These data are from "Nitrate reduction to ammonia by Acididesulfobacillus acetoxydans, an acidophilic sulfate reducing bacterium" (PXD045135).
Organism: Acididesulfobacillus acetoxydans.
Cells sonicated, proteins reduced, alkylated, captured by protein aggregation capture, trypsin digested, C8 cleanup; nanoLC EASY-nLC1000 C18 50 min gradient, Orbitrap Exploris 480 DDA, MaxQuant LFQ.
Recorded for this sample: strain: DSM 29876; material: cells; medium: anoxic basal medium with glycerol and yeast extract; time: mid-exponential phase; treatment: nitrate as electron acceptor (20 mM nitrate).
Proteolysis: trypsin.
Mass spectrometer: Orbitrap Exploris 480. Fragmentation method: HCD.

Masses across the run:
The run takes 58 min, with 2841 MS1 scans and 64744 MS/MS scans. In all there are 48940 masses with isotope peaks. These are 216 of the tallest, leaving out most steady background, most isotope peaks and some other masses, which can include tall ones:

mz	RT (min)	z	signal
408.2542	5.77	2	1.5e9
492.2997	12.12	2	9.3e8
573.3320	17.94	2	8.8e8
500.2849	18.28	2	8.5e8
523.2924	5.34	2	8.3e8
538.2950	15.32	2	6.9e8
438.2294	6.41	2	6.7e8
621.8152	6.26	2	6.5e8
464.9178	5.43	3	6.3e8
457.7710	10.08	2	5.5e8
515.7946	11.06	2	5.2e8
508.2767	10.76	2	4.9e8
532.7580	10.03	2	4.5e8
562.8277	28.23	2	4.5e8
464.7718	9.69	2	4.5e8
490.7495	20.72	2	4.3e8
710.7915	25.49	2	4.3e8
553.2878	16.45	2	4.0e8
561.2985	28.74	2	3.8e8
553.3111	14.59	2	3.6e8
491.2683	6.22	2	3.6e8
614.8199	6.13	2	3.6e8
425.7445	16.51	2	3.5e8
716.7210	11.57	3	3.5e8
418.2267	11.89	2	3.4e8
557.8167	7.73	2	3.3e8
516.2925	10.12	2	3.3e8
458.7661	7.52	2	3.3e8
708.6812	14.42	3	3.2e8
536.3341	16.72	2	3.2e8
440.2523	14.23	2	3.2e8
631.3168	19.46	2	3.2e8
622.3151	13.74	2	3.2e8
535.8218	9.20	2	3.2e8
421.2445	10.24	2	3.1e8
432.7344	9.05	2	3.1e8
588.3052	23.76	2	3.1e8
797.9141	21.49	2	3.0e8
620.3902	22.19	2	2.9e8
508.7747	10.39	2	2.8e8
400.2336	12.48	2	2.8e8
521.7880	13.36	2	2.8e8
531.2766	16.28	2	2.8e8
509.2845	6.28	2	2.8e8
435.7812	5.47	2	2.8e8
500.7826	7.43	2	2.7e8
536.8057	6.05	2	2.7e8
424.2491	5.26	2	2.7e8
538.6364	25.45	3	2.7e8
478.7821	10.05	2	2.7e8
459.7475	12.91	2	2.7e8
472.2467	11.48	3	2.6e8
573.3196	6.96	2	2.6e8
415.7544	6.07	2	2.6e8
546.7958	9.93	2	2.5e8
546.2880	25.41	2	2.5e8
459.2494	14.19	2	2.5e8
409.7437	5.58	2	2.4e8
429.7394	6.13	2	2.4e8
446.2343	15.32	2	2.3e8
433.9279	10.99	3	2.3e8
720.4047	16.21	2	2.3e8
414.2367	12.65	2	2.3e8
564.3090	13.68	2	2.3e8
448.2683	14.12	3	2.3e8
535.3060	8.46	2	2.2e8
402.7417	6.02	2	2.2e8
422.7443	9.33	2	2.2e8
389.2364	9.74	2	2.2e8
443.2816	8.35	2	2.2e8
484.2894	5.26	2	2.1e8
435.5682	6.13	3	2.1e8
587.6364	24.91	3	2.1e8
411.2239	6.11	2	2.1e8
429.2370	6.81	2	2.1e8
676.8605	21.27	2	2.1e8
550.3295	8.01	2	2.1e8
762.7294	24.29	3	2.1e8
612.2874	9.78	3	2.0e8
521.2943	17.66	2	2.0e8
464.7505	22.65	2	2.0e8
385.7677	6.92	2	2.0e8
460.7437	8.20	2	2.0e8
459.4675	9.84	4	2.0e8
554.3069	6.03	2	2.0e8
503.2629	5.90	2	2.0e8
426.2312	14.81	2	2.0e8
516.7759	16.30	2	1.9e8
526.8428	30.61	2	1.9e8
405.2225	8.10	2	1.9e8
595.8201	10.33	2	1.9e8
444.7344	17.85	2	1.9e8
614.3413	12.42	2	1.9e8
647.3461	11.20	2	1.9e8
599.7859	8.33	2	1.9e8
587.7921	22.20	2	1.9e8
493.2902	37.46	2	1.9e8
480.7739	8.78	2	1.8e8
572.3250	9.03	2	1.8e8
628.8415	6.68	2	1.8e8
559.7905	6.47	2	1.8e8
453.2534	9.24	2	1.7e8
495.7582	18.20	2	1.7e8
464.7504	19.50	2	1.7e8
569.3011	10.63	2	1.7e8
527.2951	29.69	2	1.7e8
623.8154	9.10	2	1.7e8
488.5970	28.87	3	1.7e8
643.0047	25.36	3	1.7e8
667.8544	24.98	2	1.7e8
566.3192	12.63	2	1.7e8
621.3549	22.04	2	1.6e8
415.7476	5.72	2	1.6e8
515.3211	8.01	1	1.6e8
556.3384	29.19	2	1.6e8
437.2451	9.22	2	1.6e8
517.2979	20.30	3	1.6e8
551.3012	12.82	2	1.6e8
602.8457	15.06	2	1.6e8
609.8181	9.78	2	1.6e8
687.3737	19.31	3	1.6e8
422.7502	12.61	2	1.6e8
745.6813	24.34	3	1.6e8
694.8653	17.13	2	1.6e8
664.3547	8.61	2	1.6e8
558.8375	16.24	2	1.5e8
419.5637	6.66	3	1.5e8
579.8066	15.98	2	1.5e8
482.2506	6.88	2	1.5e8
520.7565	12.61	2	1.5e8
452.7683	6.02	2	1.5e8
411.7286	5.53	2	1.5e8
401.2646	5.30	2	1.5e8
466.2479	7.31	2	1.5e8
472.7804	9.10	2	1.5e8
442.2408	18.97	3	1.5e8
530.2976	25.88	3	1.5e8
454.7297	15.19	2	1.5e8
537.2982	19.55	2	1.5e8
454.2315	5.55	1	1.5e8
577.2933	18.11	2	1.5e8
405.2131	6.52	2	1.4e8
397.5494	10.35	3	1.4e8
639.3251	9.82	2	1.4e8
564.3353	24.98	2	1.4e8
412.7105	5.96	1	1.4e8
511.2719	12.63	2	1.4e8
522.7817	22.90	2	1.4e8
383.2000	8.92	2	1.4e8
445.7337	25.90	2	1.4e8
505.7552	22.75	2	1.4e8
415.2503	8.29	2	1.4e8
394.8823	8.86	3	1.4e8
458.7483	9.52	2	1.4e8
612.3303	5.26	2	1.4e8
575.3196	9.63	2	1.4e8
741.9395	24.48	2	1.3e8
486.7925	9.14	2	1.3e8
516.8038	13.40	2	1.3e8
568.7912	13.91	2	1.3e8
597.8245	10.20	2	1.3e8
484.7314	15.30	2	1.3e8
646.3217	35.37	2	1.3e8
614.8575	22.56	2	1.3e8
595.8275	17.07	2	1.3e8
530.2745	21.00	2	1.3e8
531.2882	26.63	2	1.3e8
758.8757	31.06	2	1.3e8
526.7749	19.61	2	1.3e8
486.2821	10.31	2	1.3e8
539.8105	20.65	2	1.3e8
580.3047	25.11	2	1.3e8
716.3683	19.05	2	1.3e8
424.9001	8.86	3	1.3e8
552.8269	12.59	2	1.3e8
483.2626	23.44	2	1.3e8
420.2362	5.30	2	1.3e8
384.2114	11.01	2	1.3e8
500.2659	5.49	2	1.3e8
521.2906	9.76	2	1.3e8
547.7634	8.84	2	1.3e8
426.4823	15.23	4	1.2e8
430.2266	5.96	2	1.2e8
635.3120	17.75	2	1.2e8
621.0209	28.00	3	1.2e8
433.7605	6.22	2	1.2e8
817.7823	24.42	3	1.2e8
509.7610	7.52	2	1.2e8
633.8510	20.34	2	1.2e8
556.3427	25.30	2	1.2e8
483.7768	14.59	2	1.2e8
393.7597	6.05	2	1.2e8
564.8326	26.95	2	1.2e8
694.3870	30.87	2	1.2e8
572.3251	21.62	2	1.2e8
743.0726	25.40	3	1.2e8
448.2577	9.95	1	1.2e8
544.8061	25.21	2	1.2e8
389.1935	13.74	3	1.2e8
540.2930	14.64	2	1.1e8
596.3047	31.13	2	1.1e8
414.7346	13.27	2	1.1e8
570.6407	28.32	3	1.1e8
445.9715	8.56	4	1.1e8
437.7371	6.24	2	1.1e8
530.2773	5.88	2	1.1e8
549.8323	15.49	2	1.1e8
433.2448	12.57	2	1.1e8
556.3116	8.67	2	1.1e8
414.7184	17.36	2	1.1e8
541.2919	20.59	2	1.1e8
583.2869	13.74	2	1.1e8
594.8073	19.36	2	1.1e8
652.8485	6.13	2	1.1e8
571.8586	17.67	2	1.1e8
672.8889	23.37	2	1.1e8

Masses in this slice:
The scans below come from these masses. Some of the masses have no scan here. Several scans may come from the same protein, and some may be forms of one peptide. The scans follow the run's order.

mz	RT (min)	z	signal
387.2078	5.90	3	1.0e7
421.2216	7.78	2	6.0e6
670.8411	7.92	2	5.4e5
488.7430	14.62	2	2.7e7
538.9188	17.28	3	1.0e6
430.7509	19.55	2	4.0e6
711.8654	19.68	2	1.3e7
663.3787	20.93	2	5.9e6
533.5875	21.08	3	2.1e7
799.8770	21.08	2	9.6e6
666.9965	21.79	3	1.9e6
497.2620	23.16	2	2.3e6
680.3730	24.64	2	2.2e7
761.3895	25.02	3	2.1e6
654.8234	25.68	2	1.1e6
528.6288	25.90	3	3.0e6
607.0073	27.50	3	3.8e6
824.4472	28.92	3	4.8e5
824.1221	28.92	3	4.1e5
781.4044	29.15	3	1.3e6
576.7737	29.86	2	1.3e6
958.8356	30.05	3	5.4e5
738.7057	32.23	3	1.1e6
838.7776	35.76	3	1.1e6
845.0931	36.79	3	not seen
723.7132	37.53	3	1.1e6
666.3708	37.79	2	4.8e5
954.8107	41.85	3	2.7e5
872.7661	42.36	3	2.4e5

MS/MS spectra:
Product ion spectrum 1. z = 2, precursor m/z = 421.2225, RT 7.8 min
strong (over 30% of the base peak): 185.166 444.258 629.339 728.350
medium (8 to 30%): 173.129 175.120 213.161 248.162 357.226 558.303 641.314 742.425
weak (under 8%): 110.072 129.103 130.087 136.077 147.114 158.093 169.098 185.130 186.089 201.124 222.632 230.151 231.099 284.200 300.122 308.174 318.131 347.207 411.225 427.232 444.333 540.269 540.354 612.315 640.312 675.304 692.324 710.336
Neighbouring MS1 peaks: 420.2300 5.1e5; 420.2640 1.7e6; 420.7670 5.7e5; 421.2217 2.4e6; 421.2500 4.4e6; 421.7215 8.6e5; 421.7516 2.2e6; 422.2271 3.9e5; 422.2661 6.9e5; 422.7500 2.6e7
Ranked matches:
#1 LSTEYTK (99%)
Fragment annotation: {"728.350": "y6", "641.314": "y5", "173.129": "a2", "248.162": "y2", "201.124": "b2", "129.103": "y1-18", "411.225": "y3", "540.269": "y4", "147.114": "y1", "136.077": "Y immonium", "318.131": "int STE", "130.087": "y1-17", "710.336": "y6-18", "300.122": "int STE-18", "230.151": "y2-18"}
Likely interfering peptide: VLANPATR [z=2] - y1 175.120, b2 213.161, b3 284.200, y3 347.207, y4 444.258, y5 558.303, y6 629.339, y7 742.425

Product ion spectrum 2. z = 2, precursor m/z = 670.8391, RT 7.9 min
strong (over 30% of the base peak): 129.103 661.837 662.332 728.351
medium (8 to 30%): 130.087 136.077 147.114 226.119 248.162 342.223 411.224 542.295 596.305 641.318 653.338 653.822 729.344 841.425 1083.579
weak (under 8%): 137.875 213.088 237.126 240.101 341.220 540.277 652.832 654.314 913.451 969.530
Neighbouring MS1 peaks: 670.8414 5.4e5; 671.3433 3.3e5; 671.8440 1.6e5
Against scan 1, the neutral mass is about 499.23 Da heavier. Shared peaks include scan 1's y1, y2, y3, y4, y5 and y6.
Ranked matches:
#1 QENKLSTEYTK (99%)
Fragment annotation: {"662.332": "prec-17^2", "661.837": "prec-18^2", "728.351": "y6", "129.103": "y1-18", "841.425": "y7", "147.114": "y1", "248.162": "y2", "1083.579": "y9", "411.224": "y3", "136.077": "Y immonium", "596.305": "b5-17", "542.295": "y9^2", "130.087": "y1-17", "641.318": "y5", "969.530": "y8", "540.277": "y4", "240.101": "b2-18"}

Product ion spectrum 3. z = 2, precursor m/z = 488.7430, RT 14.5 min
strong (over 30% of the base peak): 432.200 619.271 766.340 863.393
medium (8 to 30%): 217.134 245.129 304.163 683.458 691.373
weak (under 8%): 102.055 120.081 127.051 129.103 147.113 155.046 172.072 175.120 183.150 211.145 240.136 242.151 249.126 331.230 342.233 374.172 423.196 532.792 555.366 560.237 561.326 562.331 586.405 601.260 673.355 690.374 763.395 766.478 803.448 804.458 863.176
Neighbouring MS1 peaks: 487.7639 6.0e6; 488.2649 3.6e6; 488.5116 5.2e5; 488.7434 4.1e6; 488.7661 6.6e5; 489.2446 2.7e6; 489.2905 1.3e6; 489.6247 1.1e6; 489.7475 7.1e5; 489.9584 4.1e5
Ranked matches:
#1 IPFEGEER (99%)
Fragment annotation: {"432.200": "y7^2", "766.340": "y6", "619.271": "y5", "863.393": "y7", "217.134": "int PF-28", "245.129": "int PF", "304.163": "y2", "183.150": "a2", "211.145": "b2", "175.120": "y1", "120.081": "F immonium", "374.172": "int PFE", "601.260": "y5-18", "423.196": "y7-18^2", "560.237": "int PFEGE", "102.055": "E immonium"}

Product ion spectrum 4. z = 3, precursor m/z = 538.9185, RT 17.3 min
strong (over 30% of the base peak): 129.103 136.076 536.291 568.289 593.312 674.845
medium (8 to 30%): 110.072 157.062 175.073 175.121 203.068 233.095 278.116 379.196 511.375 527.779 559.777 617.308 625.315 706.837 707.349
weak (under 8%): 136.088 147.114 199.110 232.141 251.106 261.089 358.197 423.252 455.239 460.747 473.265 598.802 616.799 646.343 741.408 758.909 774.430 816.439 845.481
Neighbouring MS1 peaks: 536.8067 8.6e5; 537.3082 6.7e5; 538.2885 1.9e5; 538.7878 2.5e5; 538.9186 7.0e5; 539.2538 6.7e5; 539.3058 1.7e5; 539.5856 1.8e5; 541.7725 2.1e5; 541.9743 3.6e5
Ranked matches:
#1 SDYNPEM(+15.99)VANFRR (90%)
Fragment annotation: {"536.291": "y9-64^2", "568.289": "y9^2", "136.076": "Y immonium", "593.312": "y10-64^2", "674.845": "y11-64^2", "625.315": "y10^2", "706.837": "y11^2", "175.121": "y1", "175.073": "a2", "203.068": "b2", "559.777": "y9-17^2", "278.116": "int YN", "845.481": "y7-64", "455.239": "y7^2", "616.799": "y10-17^2", "646.343": "y5-17"}

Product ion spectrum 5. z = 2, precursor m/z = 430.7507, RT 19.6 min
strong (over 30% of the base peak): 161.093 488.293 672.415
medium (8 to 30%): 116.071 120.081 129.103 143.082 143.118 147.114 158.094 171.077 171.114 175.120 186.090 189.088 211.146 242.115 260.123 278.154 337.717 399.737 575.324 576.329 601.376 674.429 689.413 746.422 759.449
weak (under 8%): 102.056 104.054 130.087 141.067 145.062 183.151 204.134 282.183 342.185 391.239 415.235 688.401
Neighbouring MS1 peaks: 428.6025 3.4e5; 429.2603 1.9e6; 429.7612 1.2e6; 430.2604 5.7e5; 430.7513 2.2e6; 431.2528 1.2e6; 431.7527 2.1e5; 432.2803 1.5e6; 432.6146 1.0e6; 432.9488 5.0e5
Ranked matches:
#1 TSALPLMK (99%)
Fragment annotation: {"488.293": "y4", "161.093": "a2", "672.415": "y6", "759.449": "y7", "189.088": "b2", "601.376": "y5", "278.154": "y2", "129.103": "y1-18", "242.115": "b3-18", "171.077": "b2-18", "147.114": "y1", "211.146": "int LP", "260.123": "b3", "130.087": "y1-17", "183.151": "int LP-28", "342.185": "int PLM", "391.239": "y3", "282.183": "int ALP", "104.054": "M immonium"}

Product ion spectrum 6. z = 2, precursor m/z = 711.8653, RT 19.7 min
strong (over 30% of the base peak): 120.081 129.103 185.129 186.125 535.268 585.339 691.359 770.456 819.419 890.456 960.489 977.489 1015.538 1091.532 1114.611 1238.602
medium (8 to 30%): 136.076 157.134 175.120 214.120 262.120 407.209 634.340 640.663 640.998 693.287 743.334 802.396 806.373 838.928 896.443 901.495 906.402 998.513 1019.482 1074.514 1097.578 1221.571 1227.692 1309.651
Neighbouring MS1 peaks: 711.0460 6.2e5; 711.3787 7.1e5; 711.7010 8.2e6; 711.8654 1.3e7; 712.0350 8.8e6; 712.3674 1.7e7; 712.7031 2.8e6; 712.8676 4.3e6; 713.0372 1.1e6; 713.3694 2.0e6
Ranked matches:
#1 IAFNSAQGVQTMR (99%)
Fragment annotation: {"691.359": "y6", "819.419": "y7", "977.489": "y9", "1091.532": "y10", "890.456": "y8", "120.081": "F immonium", "185.129": "b2", "1238.602": "y11", "535.268": "y4", "157.134": "a2", "262.120": "int FN", "175.120": "y1", "407.209": "y3", "802.396": "y7-17", "1074.514": "y10-17", "1221.571": "y11-17", "634.340": "y5", "998.513": "b10-18"}
Likely interfering peptide: NVKDGNDYIVNMGKPEIAR [z=3] - b2 214.120, y5 585.339, b7 743.334, y7 770.456, y8 901.495, b8 906.402, y9 1015.538, b9 1019.482, y10 1114.611, y11 1227.692

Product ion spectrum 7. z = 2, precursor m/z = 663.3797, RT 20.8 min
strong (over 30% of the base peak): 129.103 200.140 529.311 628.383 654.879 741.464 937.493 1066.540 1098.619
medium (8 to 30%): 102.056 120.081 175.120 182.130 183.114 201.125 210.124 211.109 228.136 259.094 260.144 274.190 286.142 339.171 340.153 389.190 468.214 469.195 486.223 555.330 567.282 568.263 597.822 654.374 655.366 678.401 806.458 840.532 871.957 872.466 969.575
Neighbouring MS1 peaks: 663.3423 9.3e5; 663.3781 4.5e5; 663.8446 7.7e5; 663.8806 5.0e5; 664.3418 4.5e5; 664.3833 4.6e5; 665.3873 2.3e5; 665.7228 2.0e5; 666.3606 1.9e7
Ranked matches:
#1 QVEEVIVPVASR (99%)
Fragment annotation: {"529.311": "y5", "741.464": "y7", "1098.619": "y10", "654.879": "prec-18^2+i", "628.383": "y6", "200.140": "a2", "654.374": "prec-18^2", "469.195": "b4-17", "840.532": "y8", "969.575": "y9", "259.094": "int EE", "175.120": "y1", "228.136": "b2", "568.263": "b5-17", "468.214": "b4-18", "340.153": "b3-17", "102.056": "E immonium", "339.171": "b3-18", "486.223": "b4", "211.109": "b2-17", "567.282": "b5-18", "210.124": "b2-18"}

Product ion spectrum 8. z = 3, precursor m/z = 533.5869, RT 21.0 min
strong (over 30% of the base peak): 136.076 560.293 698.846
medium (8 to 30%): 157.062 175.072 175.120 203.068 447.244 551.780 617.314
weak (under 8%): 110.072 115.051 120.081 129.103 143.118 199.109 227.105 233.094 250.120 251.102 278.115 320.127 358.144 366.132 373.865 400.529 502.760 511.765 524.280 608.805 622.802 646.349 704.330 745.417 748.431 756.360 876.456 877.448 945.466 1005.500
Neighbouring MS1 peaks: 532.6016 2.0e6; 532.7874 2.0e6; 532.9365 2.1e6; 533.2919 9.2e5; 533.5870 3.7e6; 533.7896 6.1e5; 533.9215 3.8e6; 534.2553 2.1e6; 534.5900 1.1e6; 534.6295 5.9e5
Against scan 4, the neutral mass is about 15.99 Da lighter. Recurring here: scan 4's b2 and y1. Moved by the same mass, divided by the ion's charge: that scan's y7^2 to 447.244, y9^2 to 560.293, y10^2 to 617.314, y11^2 to 698.846.
Ranked matches:
#1 SDYNPEMVANFRR (99%)
Fragment annotation: {"560.293": "y9^2", "136.076": "Y immonium", "698.846": "y11^2", "617.314": "y10^2", "447.244": "y7^2", "175.072": "a2", "203.068": "b2", "175.120": "y1", "551.780": "y9-17^2", "756.360": "y12^2", "278.115": "int YN", "608.805": "y10-17^2", "511.765": "y8^2", "227.105": "int PE", "646.349": "y5-17", "876.456": "y7-17", "358.144": "int PEM", "366.132": "b3", "745.417": "y6-17", "250.120": "int YN-28", "502.760": "y8-18^2", "1005.500": "y8-17", "199.109": "int PE-28", "120.081": "F immonium"}

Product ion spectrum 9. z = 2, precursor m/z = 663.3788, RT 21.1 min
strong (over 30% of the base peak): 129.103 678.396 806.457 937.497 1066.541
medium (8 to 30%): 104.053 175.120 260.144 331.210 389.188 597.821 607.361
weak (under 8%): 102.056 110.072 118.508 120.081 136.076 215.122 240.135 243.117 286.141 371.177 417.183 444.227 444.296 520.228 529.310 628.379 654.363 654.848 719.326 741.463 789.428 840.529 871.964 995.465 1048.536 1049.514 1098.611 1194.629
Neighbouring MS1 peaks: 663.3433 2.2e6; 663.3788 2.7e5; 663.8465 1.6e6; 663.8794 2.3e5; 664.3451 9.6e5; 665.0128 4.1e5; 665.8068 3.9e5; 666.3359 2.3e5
Same precursor as scan 7 and at about the same time. Recurring here: that scan's y1, y5, y6, y7, y8 and y10.
Ranked matches:
#1 QVEEVIVPVASR (90%)
Fragment annotation: {"175.120": "y1", "654.363": "prec-18^2", "529.310": "y5", "1098.611": "y10", "741.463": "y7", "840.529": "y8", "102.056": "E immonium", "628.379": "y6"}
Likely interfering peptide: MKEMQAYIGVR [z=2] - b2 260.144, y3 331.210, b3 389.188, y4 444.296, b4 520.228, y5 607.361, y6 678.396, b6 719.326, y7 806.457, y8 937.497, b8 995.465, y9 1066.541, y10 1194.629

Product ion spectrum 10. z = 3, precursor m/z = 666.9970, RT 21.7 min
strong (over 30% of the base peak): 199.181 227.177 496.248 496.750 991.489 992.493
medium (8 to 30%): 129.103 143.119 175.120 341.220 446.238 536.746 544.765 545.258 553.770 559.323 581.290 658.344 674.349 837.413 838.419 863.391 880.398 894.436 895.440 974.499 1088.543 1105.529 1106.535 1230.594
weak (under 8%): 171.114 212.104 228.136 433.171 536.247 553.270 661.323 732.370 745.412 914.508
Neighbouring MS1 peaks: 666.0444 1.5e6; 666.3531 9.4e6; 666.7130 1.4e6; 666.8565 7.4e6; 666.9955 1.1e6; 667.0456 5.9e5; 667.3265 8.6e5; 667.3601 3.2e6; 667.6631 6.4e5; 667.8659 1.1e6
Ranked matches:
#1 MLRSDYNPEMVANFRR (60%)
Fragment annotation: {"880.398": "b7", "175.120": "y1", "661.323": "prec-17^3", "745.412": "y6-17"}
Likely interfering peptide: ILNPGYDLPSSR [z=2] - b2 227.177, b3 341.220, y4 446.238, y5 559.323, y6 674.349, y7 837.413, y8 894.436, y9 991.489, y10 1105.529

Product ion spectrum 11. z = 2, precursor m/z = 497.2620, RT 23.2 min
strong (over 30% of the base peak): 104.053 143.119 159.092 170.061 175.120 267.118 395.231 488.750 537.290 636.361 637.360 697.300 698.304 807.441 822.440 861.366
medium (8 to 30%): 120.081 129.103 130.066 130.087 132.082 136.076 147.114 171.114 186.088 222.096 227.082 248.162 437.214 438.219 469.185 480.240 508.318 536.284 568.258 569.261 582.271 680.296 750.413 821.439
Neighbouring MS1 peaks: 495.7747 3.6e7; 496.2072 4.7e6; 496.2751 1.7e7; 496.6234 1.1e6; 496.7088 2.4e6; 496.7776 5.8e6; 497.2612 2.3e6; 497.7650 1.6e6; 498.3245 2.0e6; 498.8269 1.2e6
Ranked matches:
#1 WGNQLFTK (99%)
Fragment annotation: {"807.441": "y7", "159.092": "W immonium", "488.750": "prec-17^2", "395.231": "y3", "147.114": "y1", "248.162": "y2", "750.413": "y6", "469.185": "b4-17", "129.103": "y1-18", "120.081": "F immonium", "508.318": "y4", "582.271": "b5-17", "130.087": "y1-17"}

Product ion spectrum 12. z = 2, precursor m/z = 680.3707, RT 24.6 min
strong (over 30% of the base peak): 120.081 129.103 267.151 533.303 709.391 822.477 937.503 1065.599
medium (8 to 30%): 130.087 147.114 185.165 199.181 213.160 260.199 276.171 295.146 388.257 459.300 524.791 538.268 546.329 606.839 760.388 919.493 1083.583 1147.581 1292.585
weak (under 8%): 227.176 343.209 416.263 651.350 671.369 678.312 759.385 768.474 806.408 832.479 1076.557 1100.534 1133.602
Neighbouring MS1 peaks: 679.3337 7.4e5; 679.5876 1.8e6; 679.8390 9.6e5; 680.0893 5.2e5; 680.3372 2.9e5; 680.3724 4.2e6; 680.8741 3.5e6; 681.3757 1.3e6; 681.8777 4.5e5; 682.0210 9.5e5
Ranked matches:
#1 FFKDLYSAGALK (99%)
Fragment annotation: {"129.103": "y1-18", "937.503": "y9", "533.303": "y10^2", "120.081": "F immonium", "1065.599": "y10", "267.151": "a2", "709.391": "y7", "822.477": "y8", "546.329": "y6", "606.839": "y11^2", "147.114": "y1", "538.268": "b4", "276.171": "int FK", "295.146": "b2", "919.493": "y9-18", "524.791": "y10-17^2", "260.199": "y2", "388.257": "y4", "130.087": "y1-17", "459.300": "y5", "651.350": "b5", "671.369": "prec-18^2"}

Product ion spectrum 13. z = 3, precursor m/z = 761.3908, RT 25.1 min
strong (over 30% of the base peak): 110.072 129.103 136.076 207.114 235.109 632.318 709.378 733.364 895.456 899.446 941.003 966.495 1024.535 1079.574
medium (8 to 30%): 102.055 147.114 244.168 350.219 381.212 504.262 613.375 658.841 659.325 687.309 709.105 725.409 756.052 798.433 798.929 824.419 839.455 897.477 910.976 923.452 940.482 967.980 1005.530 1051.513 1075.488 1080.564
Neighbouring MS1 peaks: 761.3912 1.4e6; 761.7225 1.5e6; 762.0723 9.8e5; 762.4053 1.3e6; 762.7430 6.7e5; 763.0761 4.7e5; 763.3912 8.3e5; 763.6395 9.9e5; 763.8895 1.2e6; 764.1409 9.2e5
Ranked matches:
#1 AYLDSHPYQKIAADSLQYAK (99%)
Fragment annotation: {"207.114": "a2", "966.495": "y9", "136.076": "Y immonium", "129.103": "y1-18", "235.109": "b2", "895.456": "y8", "1024.535": "y18^2", "110.072": "H immonium", "1079.574": "y10", "709.378": "y6", "798.929": "y14^2+i", "1075.488": "b9", "798.433": "y14^2", "824.419": "y7", "967.980": "y17^2", "147.114": "y1", "658.841": "b11^2", "687.309": "b6", "381.212": "y3"}

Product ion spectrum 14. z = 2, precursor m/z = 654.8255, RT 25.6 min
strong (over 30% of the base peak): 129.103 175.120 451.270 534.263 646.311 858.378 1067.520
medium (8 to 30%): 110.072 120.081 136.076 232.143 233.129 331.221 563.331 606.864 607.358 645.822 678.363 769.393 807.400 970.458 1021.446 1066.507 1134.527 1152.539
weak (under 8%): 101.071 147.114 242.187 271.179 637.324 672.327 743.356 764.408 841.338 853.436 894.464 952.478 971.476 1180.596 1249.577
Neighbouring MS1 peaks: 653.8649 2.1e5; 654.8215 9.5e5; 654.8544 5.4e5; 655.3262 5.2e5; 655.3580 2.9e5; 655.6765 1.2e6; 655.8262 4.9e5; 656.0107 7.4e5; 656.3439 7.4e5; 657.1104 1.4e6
Ranked matches:
#1 REEAWADYLR (99%)
Fragment annotation: {"858.378": "b7", "451.270": "y3", "646.311": "prec-17^2", "175.120": "y1", "136.076": "Y immonium", "1021.446": "b8", "1152.539": "y9", "1134.527": "b9", "645.822": "prec-18^2", "743.356": "b6", "894.464": "y7", "271.179": "y2-17"}

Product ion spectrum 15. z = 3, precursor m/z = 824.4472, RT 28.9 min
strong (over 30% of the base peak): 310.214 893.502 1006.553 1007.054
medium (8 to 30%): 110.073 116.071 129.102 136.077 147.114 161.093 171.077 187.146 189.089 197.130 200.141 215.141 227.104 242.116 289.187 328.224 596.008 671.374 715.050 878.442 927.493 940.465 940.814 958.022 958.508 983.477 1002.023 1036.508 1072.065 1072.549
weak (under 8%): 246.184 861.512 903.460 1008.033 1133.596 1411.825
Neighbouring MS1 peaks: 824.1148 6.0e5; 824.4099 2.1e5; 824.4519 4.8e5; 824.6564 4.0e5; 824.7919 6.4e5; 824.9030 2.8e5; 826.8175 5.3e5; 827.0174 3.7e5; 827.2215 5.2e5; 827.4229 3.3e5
Ranked matches:
#1 ITLMPEPNYGVLQQKEVAAVAAK isolated at M+1 (75%)
Fragment annotation: {"1007.054": "y19^2+i", "893.502": "y17^2", "1006.553": "y19^2", "310.214": "b3-18", "129.102": "y1-18", "328.224": "b3", "215.141": "b2", "197.130": "b2-18", "715.050": "y20^3", "227.104": "int PE", "187.146": "a2", "1072.065": "y20^2", "147.114": "y1", "878.442": "b8-18", "958.022": "y18^2", "136.077": "Y immonium", "289.187": "y3", "200.141": "y2-18", "1411.825": "y14"}

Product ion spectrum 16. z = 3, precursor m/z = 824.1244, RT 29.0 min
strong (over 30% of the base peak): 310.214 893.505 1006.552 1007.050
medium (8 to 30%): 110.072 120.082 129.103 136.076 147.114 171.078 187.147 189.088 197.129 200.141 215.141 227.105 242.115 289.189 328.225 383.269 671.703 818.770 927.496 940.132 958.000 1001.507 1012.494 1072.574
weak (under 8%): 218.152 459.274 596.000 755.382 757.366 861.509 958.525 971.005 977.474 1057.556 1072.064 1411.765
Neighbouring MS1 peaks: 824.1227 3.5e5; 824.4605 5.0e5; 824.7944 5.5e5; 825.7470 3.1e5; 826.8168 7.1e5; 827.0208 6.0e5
Ranked matches:
#1 ITLMPEPNYGVLQQKEVAAVAAK (90%)
Fragment annotation: {"1007.050": "y19^2+i", "893.505": "y17^2", "1006.552": "y19^2", "310.214": "b3-18", "129.103": "y1-18", "197.129": "b2-18", "328.225": "b3", "215.141": "b2", "227.105": "int PE", "1072.574": "y20^2+i", "136.076": "Y immonium", "147.114": "y1", "200.141": "y2-18", "289.189": "y3", "187.147": "a2", "218.152": "y2", "1072.064": "y20^2"}

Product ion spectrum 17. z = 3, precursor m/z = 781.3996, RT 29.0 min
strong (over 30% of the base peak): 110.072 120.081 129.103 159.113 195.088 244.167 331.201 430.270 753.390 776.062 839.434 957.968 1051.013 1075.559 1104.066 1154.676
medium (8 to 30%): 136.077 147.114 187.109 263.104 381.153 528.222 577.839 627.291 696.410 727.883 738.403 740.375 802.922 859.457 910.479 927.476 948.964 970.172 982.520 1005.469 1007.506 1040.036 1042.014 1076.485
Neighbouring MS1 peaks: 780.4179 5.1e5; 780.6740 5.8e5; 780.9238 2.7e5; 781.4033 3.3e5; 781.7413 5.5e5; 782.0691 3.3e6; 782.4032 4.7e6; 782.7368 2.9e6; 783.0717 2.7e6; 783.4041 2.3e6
Ranked matches:
#1 SVFDMSTVASYPYVVHAVNKK (90%)
Fragment annotation: {"110.072": "H immonium", "129.103": "y1-18", "1154.676": "y10", "159.113": "a2", "120.081": "F immonium", "187.109": "b2", "577.839": "y10^2", "738.403": "y13^2", "147.114": "y1", "696.410": "y6", "136.077": "Y immonium"}
Likely interfering peptide: HGADFVLVAPNRIDYMDVSPK [z=3] - b2 195.088, y2 244.167, y3 331.201, b4 381.153, y4 430.270, b5 528.222, b6 627.291, b7 740.375, b9 910.479

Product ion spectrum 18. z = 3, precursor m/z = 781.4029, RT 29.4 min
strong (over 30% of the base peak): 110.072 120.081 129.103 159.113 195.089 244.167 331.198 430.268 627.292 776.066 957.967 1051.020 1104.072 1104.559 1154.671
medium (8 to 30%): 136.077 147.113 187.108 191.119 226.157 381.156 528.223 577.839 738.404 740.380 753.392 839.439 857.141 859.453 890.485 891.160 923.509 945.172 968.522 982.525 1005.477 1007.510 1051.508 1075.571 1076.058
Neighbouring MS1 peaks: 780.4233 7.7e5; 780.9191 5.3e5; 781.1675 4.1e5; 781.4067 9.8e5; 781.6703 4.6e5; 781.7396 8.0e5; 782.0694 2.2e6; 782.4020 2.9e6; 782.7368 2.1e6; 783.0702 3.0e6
Same precursor as scan 17 and at about the same time. Recurring here: scan 17's b2, y1, y10, y10^2 and y13^2.
Ranked matches:
#1 SVFDMSTVASYPYVVHAVNKK (60%)
Fragment annotation: {"110.072": "H immonium", "159.113": "a2", "120.081": "F immonium", "1154.671": "y10", "129.103": "y1-18", "187.108": "b2", "738.404": "y13^2", "577.839": "y10^2", "136.077": "Y immonium", "147.113": "y1"}
Likely interfering peptide: HGADFVLVAPNRIDYMDVSPK [z=3] - b2 195.089, y2 244.167, y3 331.198, b4 381.156, y4 430.268, b5 528.223, b6 627.292, b8 839.439

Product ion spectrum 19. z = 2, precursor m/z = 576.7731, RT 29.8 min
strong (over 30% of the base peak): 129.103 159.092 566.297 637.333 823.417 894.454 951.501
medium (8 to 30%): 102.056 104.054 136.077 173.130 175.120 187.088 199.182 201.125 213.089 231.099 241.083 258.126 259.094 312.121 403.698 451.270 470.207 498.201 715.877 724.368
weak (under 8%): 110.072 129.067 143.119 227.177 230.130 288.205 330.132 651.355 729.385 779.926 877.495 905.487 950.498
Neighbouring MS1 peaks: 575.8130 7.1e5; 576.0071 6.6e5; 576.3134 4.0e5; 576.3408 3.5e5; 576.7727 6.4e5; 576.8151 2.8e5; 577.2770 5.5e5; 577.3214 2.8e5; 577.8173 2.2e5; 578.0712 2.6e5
Relative to scan 14, the neutral mass is about 156.10 Da lighter. Shared peaks include that scan's y1, y3 and y7.
Ranked matches:
#1 EEAWADYLR (99%)
Fragment annotation: {"637.333": "y5", "823.417": "y6", "894.454": "y7", "159.092": "W immonium", "566.297": "y4", "451.270": "y3", "231.099": "a2", "175.120": "y1", "259.094": "b2", "241.083": "b2-18", "403.698": "y6-17^2", "258.126": "int AW", "136.077": "Y immonium", "498.201": "b4-18", "102.056": "a1", "312.121": "b3-18", "330.132": "b3", "288.205": "y2", "230.130": "int AW-28"}

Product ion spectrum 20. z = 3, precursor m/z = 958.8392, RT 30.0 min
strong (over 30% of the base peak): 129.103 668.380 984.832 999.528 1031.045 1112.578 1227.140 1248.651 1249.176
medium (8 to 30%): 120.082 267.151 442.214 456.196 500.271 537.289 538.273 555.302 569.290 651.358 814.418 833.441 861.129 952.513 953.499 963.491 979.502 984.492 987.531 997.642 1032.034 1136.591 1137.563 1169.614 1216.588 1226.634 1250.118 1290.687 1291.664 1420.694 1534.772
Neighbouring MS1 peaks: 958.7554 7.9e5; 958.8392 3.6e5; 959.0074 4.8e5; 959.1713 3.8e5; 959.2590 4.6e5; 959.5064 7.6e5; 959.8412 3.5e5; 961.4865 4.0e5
Relative to scan 12, the neutral mass is about 1514.77 Da heavier. Recurring here: scan 12's b4 and b5. Moved by the same mass, divided by the ion's charge: that scan's y10^2 to 1290.687 (y25^2 here).
Ranked matches:
#1 FFKDLYSAGALKLGSNYPGETALGAQR (90%)
Fragment annotation: {"999.528": "y10", "1227.140": "y24^2+i", "1031.045": "y21^2", "1112.578": "y22^2", "987.531": "y20^2", "120.082": "F immonium", "1420.694": "y14", "1226.634": "y24^2", "538.273": "b4", "500.271": "y10^2", "651.358": "b5", "267.151": "a2", "1290.687": "y25^2", "814.418": "b6"}

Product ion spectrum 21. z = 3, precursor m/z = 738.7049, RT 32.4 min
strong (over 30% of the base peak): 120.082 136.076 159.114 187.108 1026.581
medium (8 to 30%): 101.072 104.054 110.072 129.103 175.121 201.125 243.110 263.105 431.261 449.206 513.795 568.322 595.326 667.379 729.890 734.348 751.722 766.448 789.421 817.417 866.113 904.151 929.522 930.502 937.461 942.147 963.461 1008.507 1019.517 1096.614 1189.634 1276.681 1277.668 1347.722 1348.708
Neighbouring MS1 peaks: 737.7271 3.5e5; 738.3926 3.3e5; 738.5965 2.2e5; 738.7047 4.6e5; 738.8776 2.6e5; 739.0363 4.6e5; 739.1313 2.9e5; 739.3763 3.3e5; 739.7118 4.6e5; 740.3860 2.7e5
Against scan 17, this peptide measures about 128.08 Da lighter. The peaks in common include scan 17's b2. Shifted by that mass, divided by the ion's charge: that scan's y6 to 568.322 (y5 here), y10 to 1026.581 (y9 here), y10^2 to 513.795 (y9^2 here).
Ranked matches:
#1 SVFDMSTVASYPYVVHAVNK (99%)
Fragment annotation: {"159.114": "a2", "1026.581": "y9", "120.082": "F immonium", "187.108": "b2", "136.076": "Y immonium", "513.795": "y9^2", "1276.681": "y11", "110.072": "H immonium", "129.103": "y1-18", "1347.722": "y12", "1189.634": "y10", "667.379": "y6", "568.322": "y5", "263.105": "int FD", "104.054": "M immonium", "766.448": "y7", "201.125": "int TV", "449.206": "b4", "929.522": "y8", "595.326": "y10^2", "431.261": "y4"}

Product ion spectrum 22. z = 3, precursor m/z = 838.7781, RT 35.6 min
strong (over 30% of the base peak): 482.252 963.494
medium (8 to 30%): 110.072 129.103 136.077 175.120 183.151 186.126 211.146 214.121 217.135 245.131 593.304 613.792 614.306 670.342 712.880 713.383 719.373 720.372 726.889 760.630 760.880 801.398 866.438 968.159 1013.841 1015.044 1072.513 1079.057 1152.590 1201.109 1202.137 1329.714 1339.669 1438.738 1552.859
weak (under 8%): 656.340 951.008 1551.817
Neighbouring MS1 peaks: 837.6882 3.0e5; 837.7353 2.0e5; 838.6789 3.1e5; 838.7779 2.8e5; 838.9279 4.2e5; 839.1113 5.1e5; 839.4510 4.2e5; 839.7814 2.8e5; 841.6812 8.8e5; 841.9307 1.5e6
Against scan 3, this peptide measures about 1537.84 Da heavier. Shared peaks include that scan's b2 and y1. Moved by the same mass, divided by the ion's charge: that scan's y7^2 to 1201.109 (y21^2 here).
Ranked matches:
#1 IPFEGEERNLPGLVPFQLSTDR (99%)
Fragment annotation: {"963.494": "y8", "482.252": "y8^2", "670.342": "b12^2", "1152.590": "y20^2", "175.120": "y1", "719.373": "y6", "1079.057": "y19^2", "1201.109": "y21^2", "866.438": "y7", "726.889": "b13^2", "217.135": "int PF-28", "593.304": "b10^2", "1329.714": "y12", "1339.669": "b12", "183.151": "a2", "1072.513": "b9", "245.131": "int PF", "211.146": "b2", "1551.817": "b14"}

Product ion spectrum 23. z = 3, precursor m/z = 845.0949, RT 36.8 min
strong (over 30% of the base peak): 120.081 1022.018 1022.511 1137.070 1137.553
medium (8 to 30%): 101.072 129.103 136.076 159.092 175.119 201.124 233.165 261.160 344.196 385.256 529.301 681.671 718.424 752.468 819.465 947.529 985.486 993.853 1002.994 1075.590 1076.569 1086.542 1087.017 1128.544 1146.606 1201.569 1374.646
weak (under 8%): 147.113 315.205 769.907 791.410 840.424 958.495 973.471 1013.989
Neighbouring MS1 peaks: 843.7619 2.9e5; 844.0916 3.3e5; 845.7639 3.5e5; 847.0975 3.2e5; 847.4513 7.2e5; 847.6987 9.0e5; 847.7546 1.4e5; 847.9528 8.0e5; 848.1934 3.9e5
Ranked matches: none found

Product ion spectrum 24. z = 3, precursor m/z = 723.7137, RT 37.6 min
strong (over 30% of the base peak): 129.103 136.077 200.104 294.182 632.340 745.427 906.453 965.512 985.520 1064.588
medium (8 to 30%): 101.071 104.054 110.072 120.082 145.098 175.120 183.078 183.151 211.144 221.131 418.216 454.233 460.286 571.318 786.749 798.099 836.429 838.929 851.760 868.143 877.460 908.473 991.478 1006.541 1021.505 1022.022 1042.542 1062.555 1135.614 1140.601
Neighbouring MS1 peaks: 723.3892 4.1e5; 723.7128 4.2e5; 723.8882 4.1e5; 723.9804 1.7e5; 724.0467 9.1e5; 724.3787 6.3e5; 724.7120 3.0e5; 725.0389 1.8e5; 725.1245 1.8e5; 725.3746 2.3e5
Ranked matches:
#1 AQPPVPGMQQAVGYIGDAITR (99%)
Fragment annotation: {"965.512": "y9", "632.340": "y6", "294.182": "int PPV", "985.520": "y19^2", "136.077": "Y immonium", "200.104": "b2", "906.453": "b9", "745.427": "y7", "1064.588": "y10", "838.929": "y16^2", "104.054": "M immonium", "183.078": "b2-17", "175.120": "y1", "460.286": "y4", "1135.614": "y11", "101.071": "Q immonium"}

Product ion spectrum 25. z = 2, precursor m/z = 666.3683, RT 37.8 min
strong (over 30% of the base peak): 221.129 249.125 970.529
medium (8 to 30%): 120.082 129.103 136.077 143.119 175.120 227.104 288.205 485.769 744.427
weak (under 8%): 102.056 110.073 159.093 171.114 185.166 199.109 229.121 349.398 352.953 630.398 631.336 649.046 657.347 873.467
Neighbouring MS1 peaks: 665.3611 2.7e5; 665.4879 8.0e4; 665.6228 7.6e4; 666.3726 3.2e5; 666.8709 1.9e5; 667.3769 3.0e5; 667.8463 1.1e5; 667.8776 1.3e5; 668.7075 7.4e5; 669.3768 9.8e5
Ranked matches:
#1 TFIPEIVEDLR (99%)
Fragment annotation: {"970.529": "y8", "249.125": "b2", "221.129": "a2", "744.427": "y6", "485.769": "y8^2", "288.205": "y2", "120.082": "F immonium", "227.104": "int PE", "175.120": "y1", "631.336": "y5", "873.467": "y7", "229.121": "int VE", "102.056": "E immonium", "199.109": "int PE-28"}

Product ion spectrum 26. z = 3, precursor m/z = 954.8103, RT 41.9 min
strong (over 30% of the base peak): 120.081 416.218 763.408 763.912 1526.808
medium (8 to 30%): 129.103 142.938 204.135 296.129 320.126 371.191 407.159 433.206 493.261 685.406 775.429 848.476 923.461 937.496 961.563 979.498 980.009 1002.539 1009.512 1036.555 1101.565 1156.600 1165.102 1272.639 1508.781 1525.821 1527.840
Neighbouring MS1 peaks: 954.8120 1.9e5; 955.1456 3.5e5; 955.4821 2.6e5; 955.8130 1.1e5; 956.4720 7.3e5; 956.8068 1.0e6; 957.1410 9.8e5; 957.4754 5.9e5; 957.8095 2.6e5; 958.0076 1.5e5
Ranked matches:
#1 DGFSQQEIADFVPTIWKDQQLPDGK (90%)
Fragment annotation: {"120.081": "F immonium", "763.912": "y13^2+i", "416.218": "y4", "763.408": "y13^2", "1525.821": "y13", "320.126": "b3", "979.498": "y17^2", "1272.639": "b22^2", "1508.781": "y13-17", "129.103": "y1-18", "407.159": "b4", "204.135": "y2"}

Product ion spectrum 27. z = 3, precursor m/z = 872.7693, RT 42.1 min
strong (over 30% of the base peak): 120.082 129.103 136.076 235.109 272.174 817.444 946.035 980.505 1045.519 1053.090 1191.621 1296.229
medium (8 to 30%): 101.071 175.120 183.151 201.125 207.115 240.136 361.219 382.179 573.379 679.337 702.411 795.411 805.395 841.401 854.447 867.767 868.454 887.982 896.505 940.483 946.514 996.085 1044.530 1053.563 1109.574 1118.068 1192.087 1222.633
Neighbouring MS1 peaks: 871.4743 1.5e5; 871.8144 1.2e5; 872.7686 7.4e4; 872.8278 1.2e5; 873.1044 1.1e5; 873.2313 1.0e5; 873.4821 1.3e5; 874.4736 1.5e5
Ranked matches:
#1 YAFFADHEGKLDEIYDELVSVR (90%)
Fragment annotation: {"980.505": "y8", "136.076": "Y immonium", "120.082": "F immonium", "817.444": "y7", "235.109": "b2", "573.379": "y5", "382.179": "b3", "175.120": "y1", "1118.068": "y19^2", "1222.633": "y10", "1044.530": "y18^2", "361.219": "y3", "207.115": "a2", "702.411": "y6"}

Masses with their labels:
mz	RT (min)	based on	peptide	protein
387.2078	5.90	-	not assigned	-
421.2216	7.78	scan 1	LSTEYTK	Oligoendopeptidase F (A0A8S0Y288)
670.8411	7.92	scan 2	QENKLSTEYTK	Oligoendopeptidase F (A0A8S0Y288)
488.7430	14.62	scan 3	IPFEGEER	Oligoendopeptidase F (A0A8S0Y288)
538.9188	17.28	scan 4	SDYNPEM(+15.99)VANFRR	Oligoendopeptidase F (A0A8S0Y288)
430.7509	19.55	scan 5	TSALPLMK	Bacterial extracellular solute-binding protein (A0A8S0W5J7)
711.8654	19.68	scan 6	IAFNSAQGVQTMR	Bacterial extracellular solute-binding protein (A0A8S0W5J7)
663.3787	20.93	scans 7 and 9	QVEEVIVPVASR	Oligoendopeptidase F (A0A8S0Y288)
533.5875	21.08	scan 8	SDYNPEMVANFRR	Oligoendopeptidase F (A0A8S0Y288)
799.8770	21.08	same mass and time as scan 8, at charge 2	SDYNPEMVANFRR	Oligoendopeptidase F (A0A8S0Y288)
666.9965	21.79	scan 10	MLRSDYNPEMVANFRR (uncertain)	Oligoendopeptidase F (A0A8S0Y288), if the peptide is right
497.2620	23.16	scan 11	WGNQLFTK	Oligoendopeptidase F (A0A8S0Y288)
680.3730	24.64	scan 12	FFKDLYSAGALK	Bacterial extracellular solute-binding protein (A0A8S0W5J7)
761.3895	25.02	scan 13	AYLDSHPYQKIAADSLQYAK	Bacterial extracellular solute-binding protein (A0A8S0W5J7)
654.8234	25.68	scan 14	REEAWADYLR	Oligoendopeptidase F (A0A8S0Y288)
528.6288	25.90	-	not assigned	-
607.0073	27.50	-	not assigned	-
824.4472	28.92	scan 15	ITLMPEPNYGVLQQKEVAAVAAK isolated at M+1 (uncertain)	Bacterial extracellular solute-binding protein (A0A8S0W5J7), if the peptide is right
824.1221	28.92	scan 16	ITLMPEPNYGVLQQKEVAAVAAK	Bacterial extracellular solute-binding protein (A0A8S0W5J7)
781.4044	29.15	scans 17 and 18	SVFDMSTVASYPYVVHAVNKK	Bacterial extracellular solute-binding protein (A0A8S0W5J7)
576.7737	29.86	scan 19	EEAWADYLR	Oligoendopeptidase F (A0A8S0Y288)
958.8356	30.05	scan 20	FFKDLYSAGALKLGSNYPGETALGAQR	Bacterial extracellular solute-binding protein (A0A8S0W5J7)
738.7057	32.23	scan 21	SVFDMSTVASYPYVVHAVNK	Bacterial extracellular solute-binding protein (A0A8S0W5J7)
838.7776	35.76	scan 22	IPFEGEERNLPGLVPFQLSTDR	Oligoendopeptidase F (A0A8S0Y288)
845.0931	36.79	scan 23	not assigned	-
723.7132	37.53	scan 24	AQPPVPGMQQAVGYIGDAITR	Bacterial extracellular solute-binding protein (A0A8S0W5J7)
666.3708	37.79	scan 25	TFIPEIVEDLR	Oligoendopeptidase F (A0A8S0Y288)
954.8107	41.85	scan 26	DGFSQQEIADFVPTIWKDQQLPDGK	Bacterial extracellular solute-binding protein (A0A8S0W5J7)
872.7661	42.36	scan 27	YAFFADHEGKLDEIYDELVSVR	Oligoendopeptidase F (A0A8S0Y288)

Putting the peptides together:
- Scans 1, 2, 3, 4, 7, 8, 9, 11, 14, 19, 22, 25 and 27: 11 peptides of Oligoendopeptidase F (DEACI_1068, A0A8S0Y288). These scans cover residues 108-115, 122-143, 150-171, 182-203, 226-250 and 508-517 of its 564 residues. Scan 10 may belong here too.
- Scans 5, 6, 12, 13, 16, 17, 20, 21, 24 and 26: 10 peptides of Bacterial extracellular solute-binding protein (DEACI_4041, A0A8S0W5J7). These scans cover residues 74-96, 129-153, 238-298 and 363-411 of its 438 residues. Scans 15 and 18 may belong here too.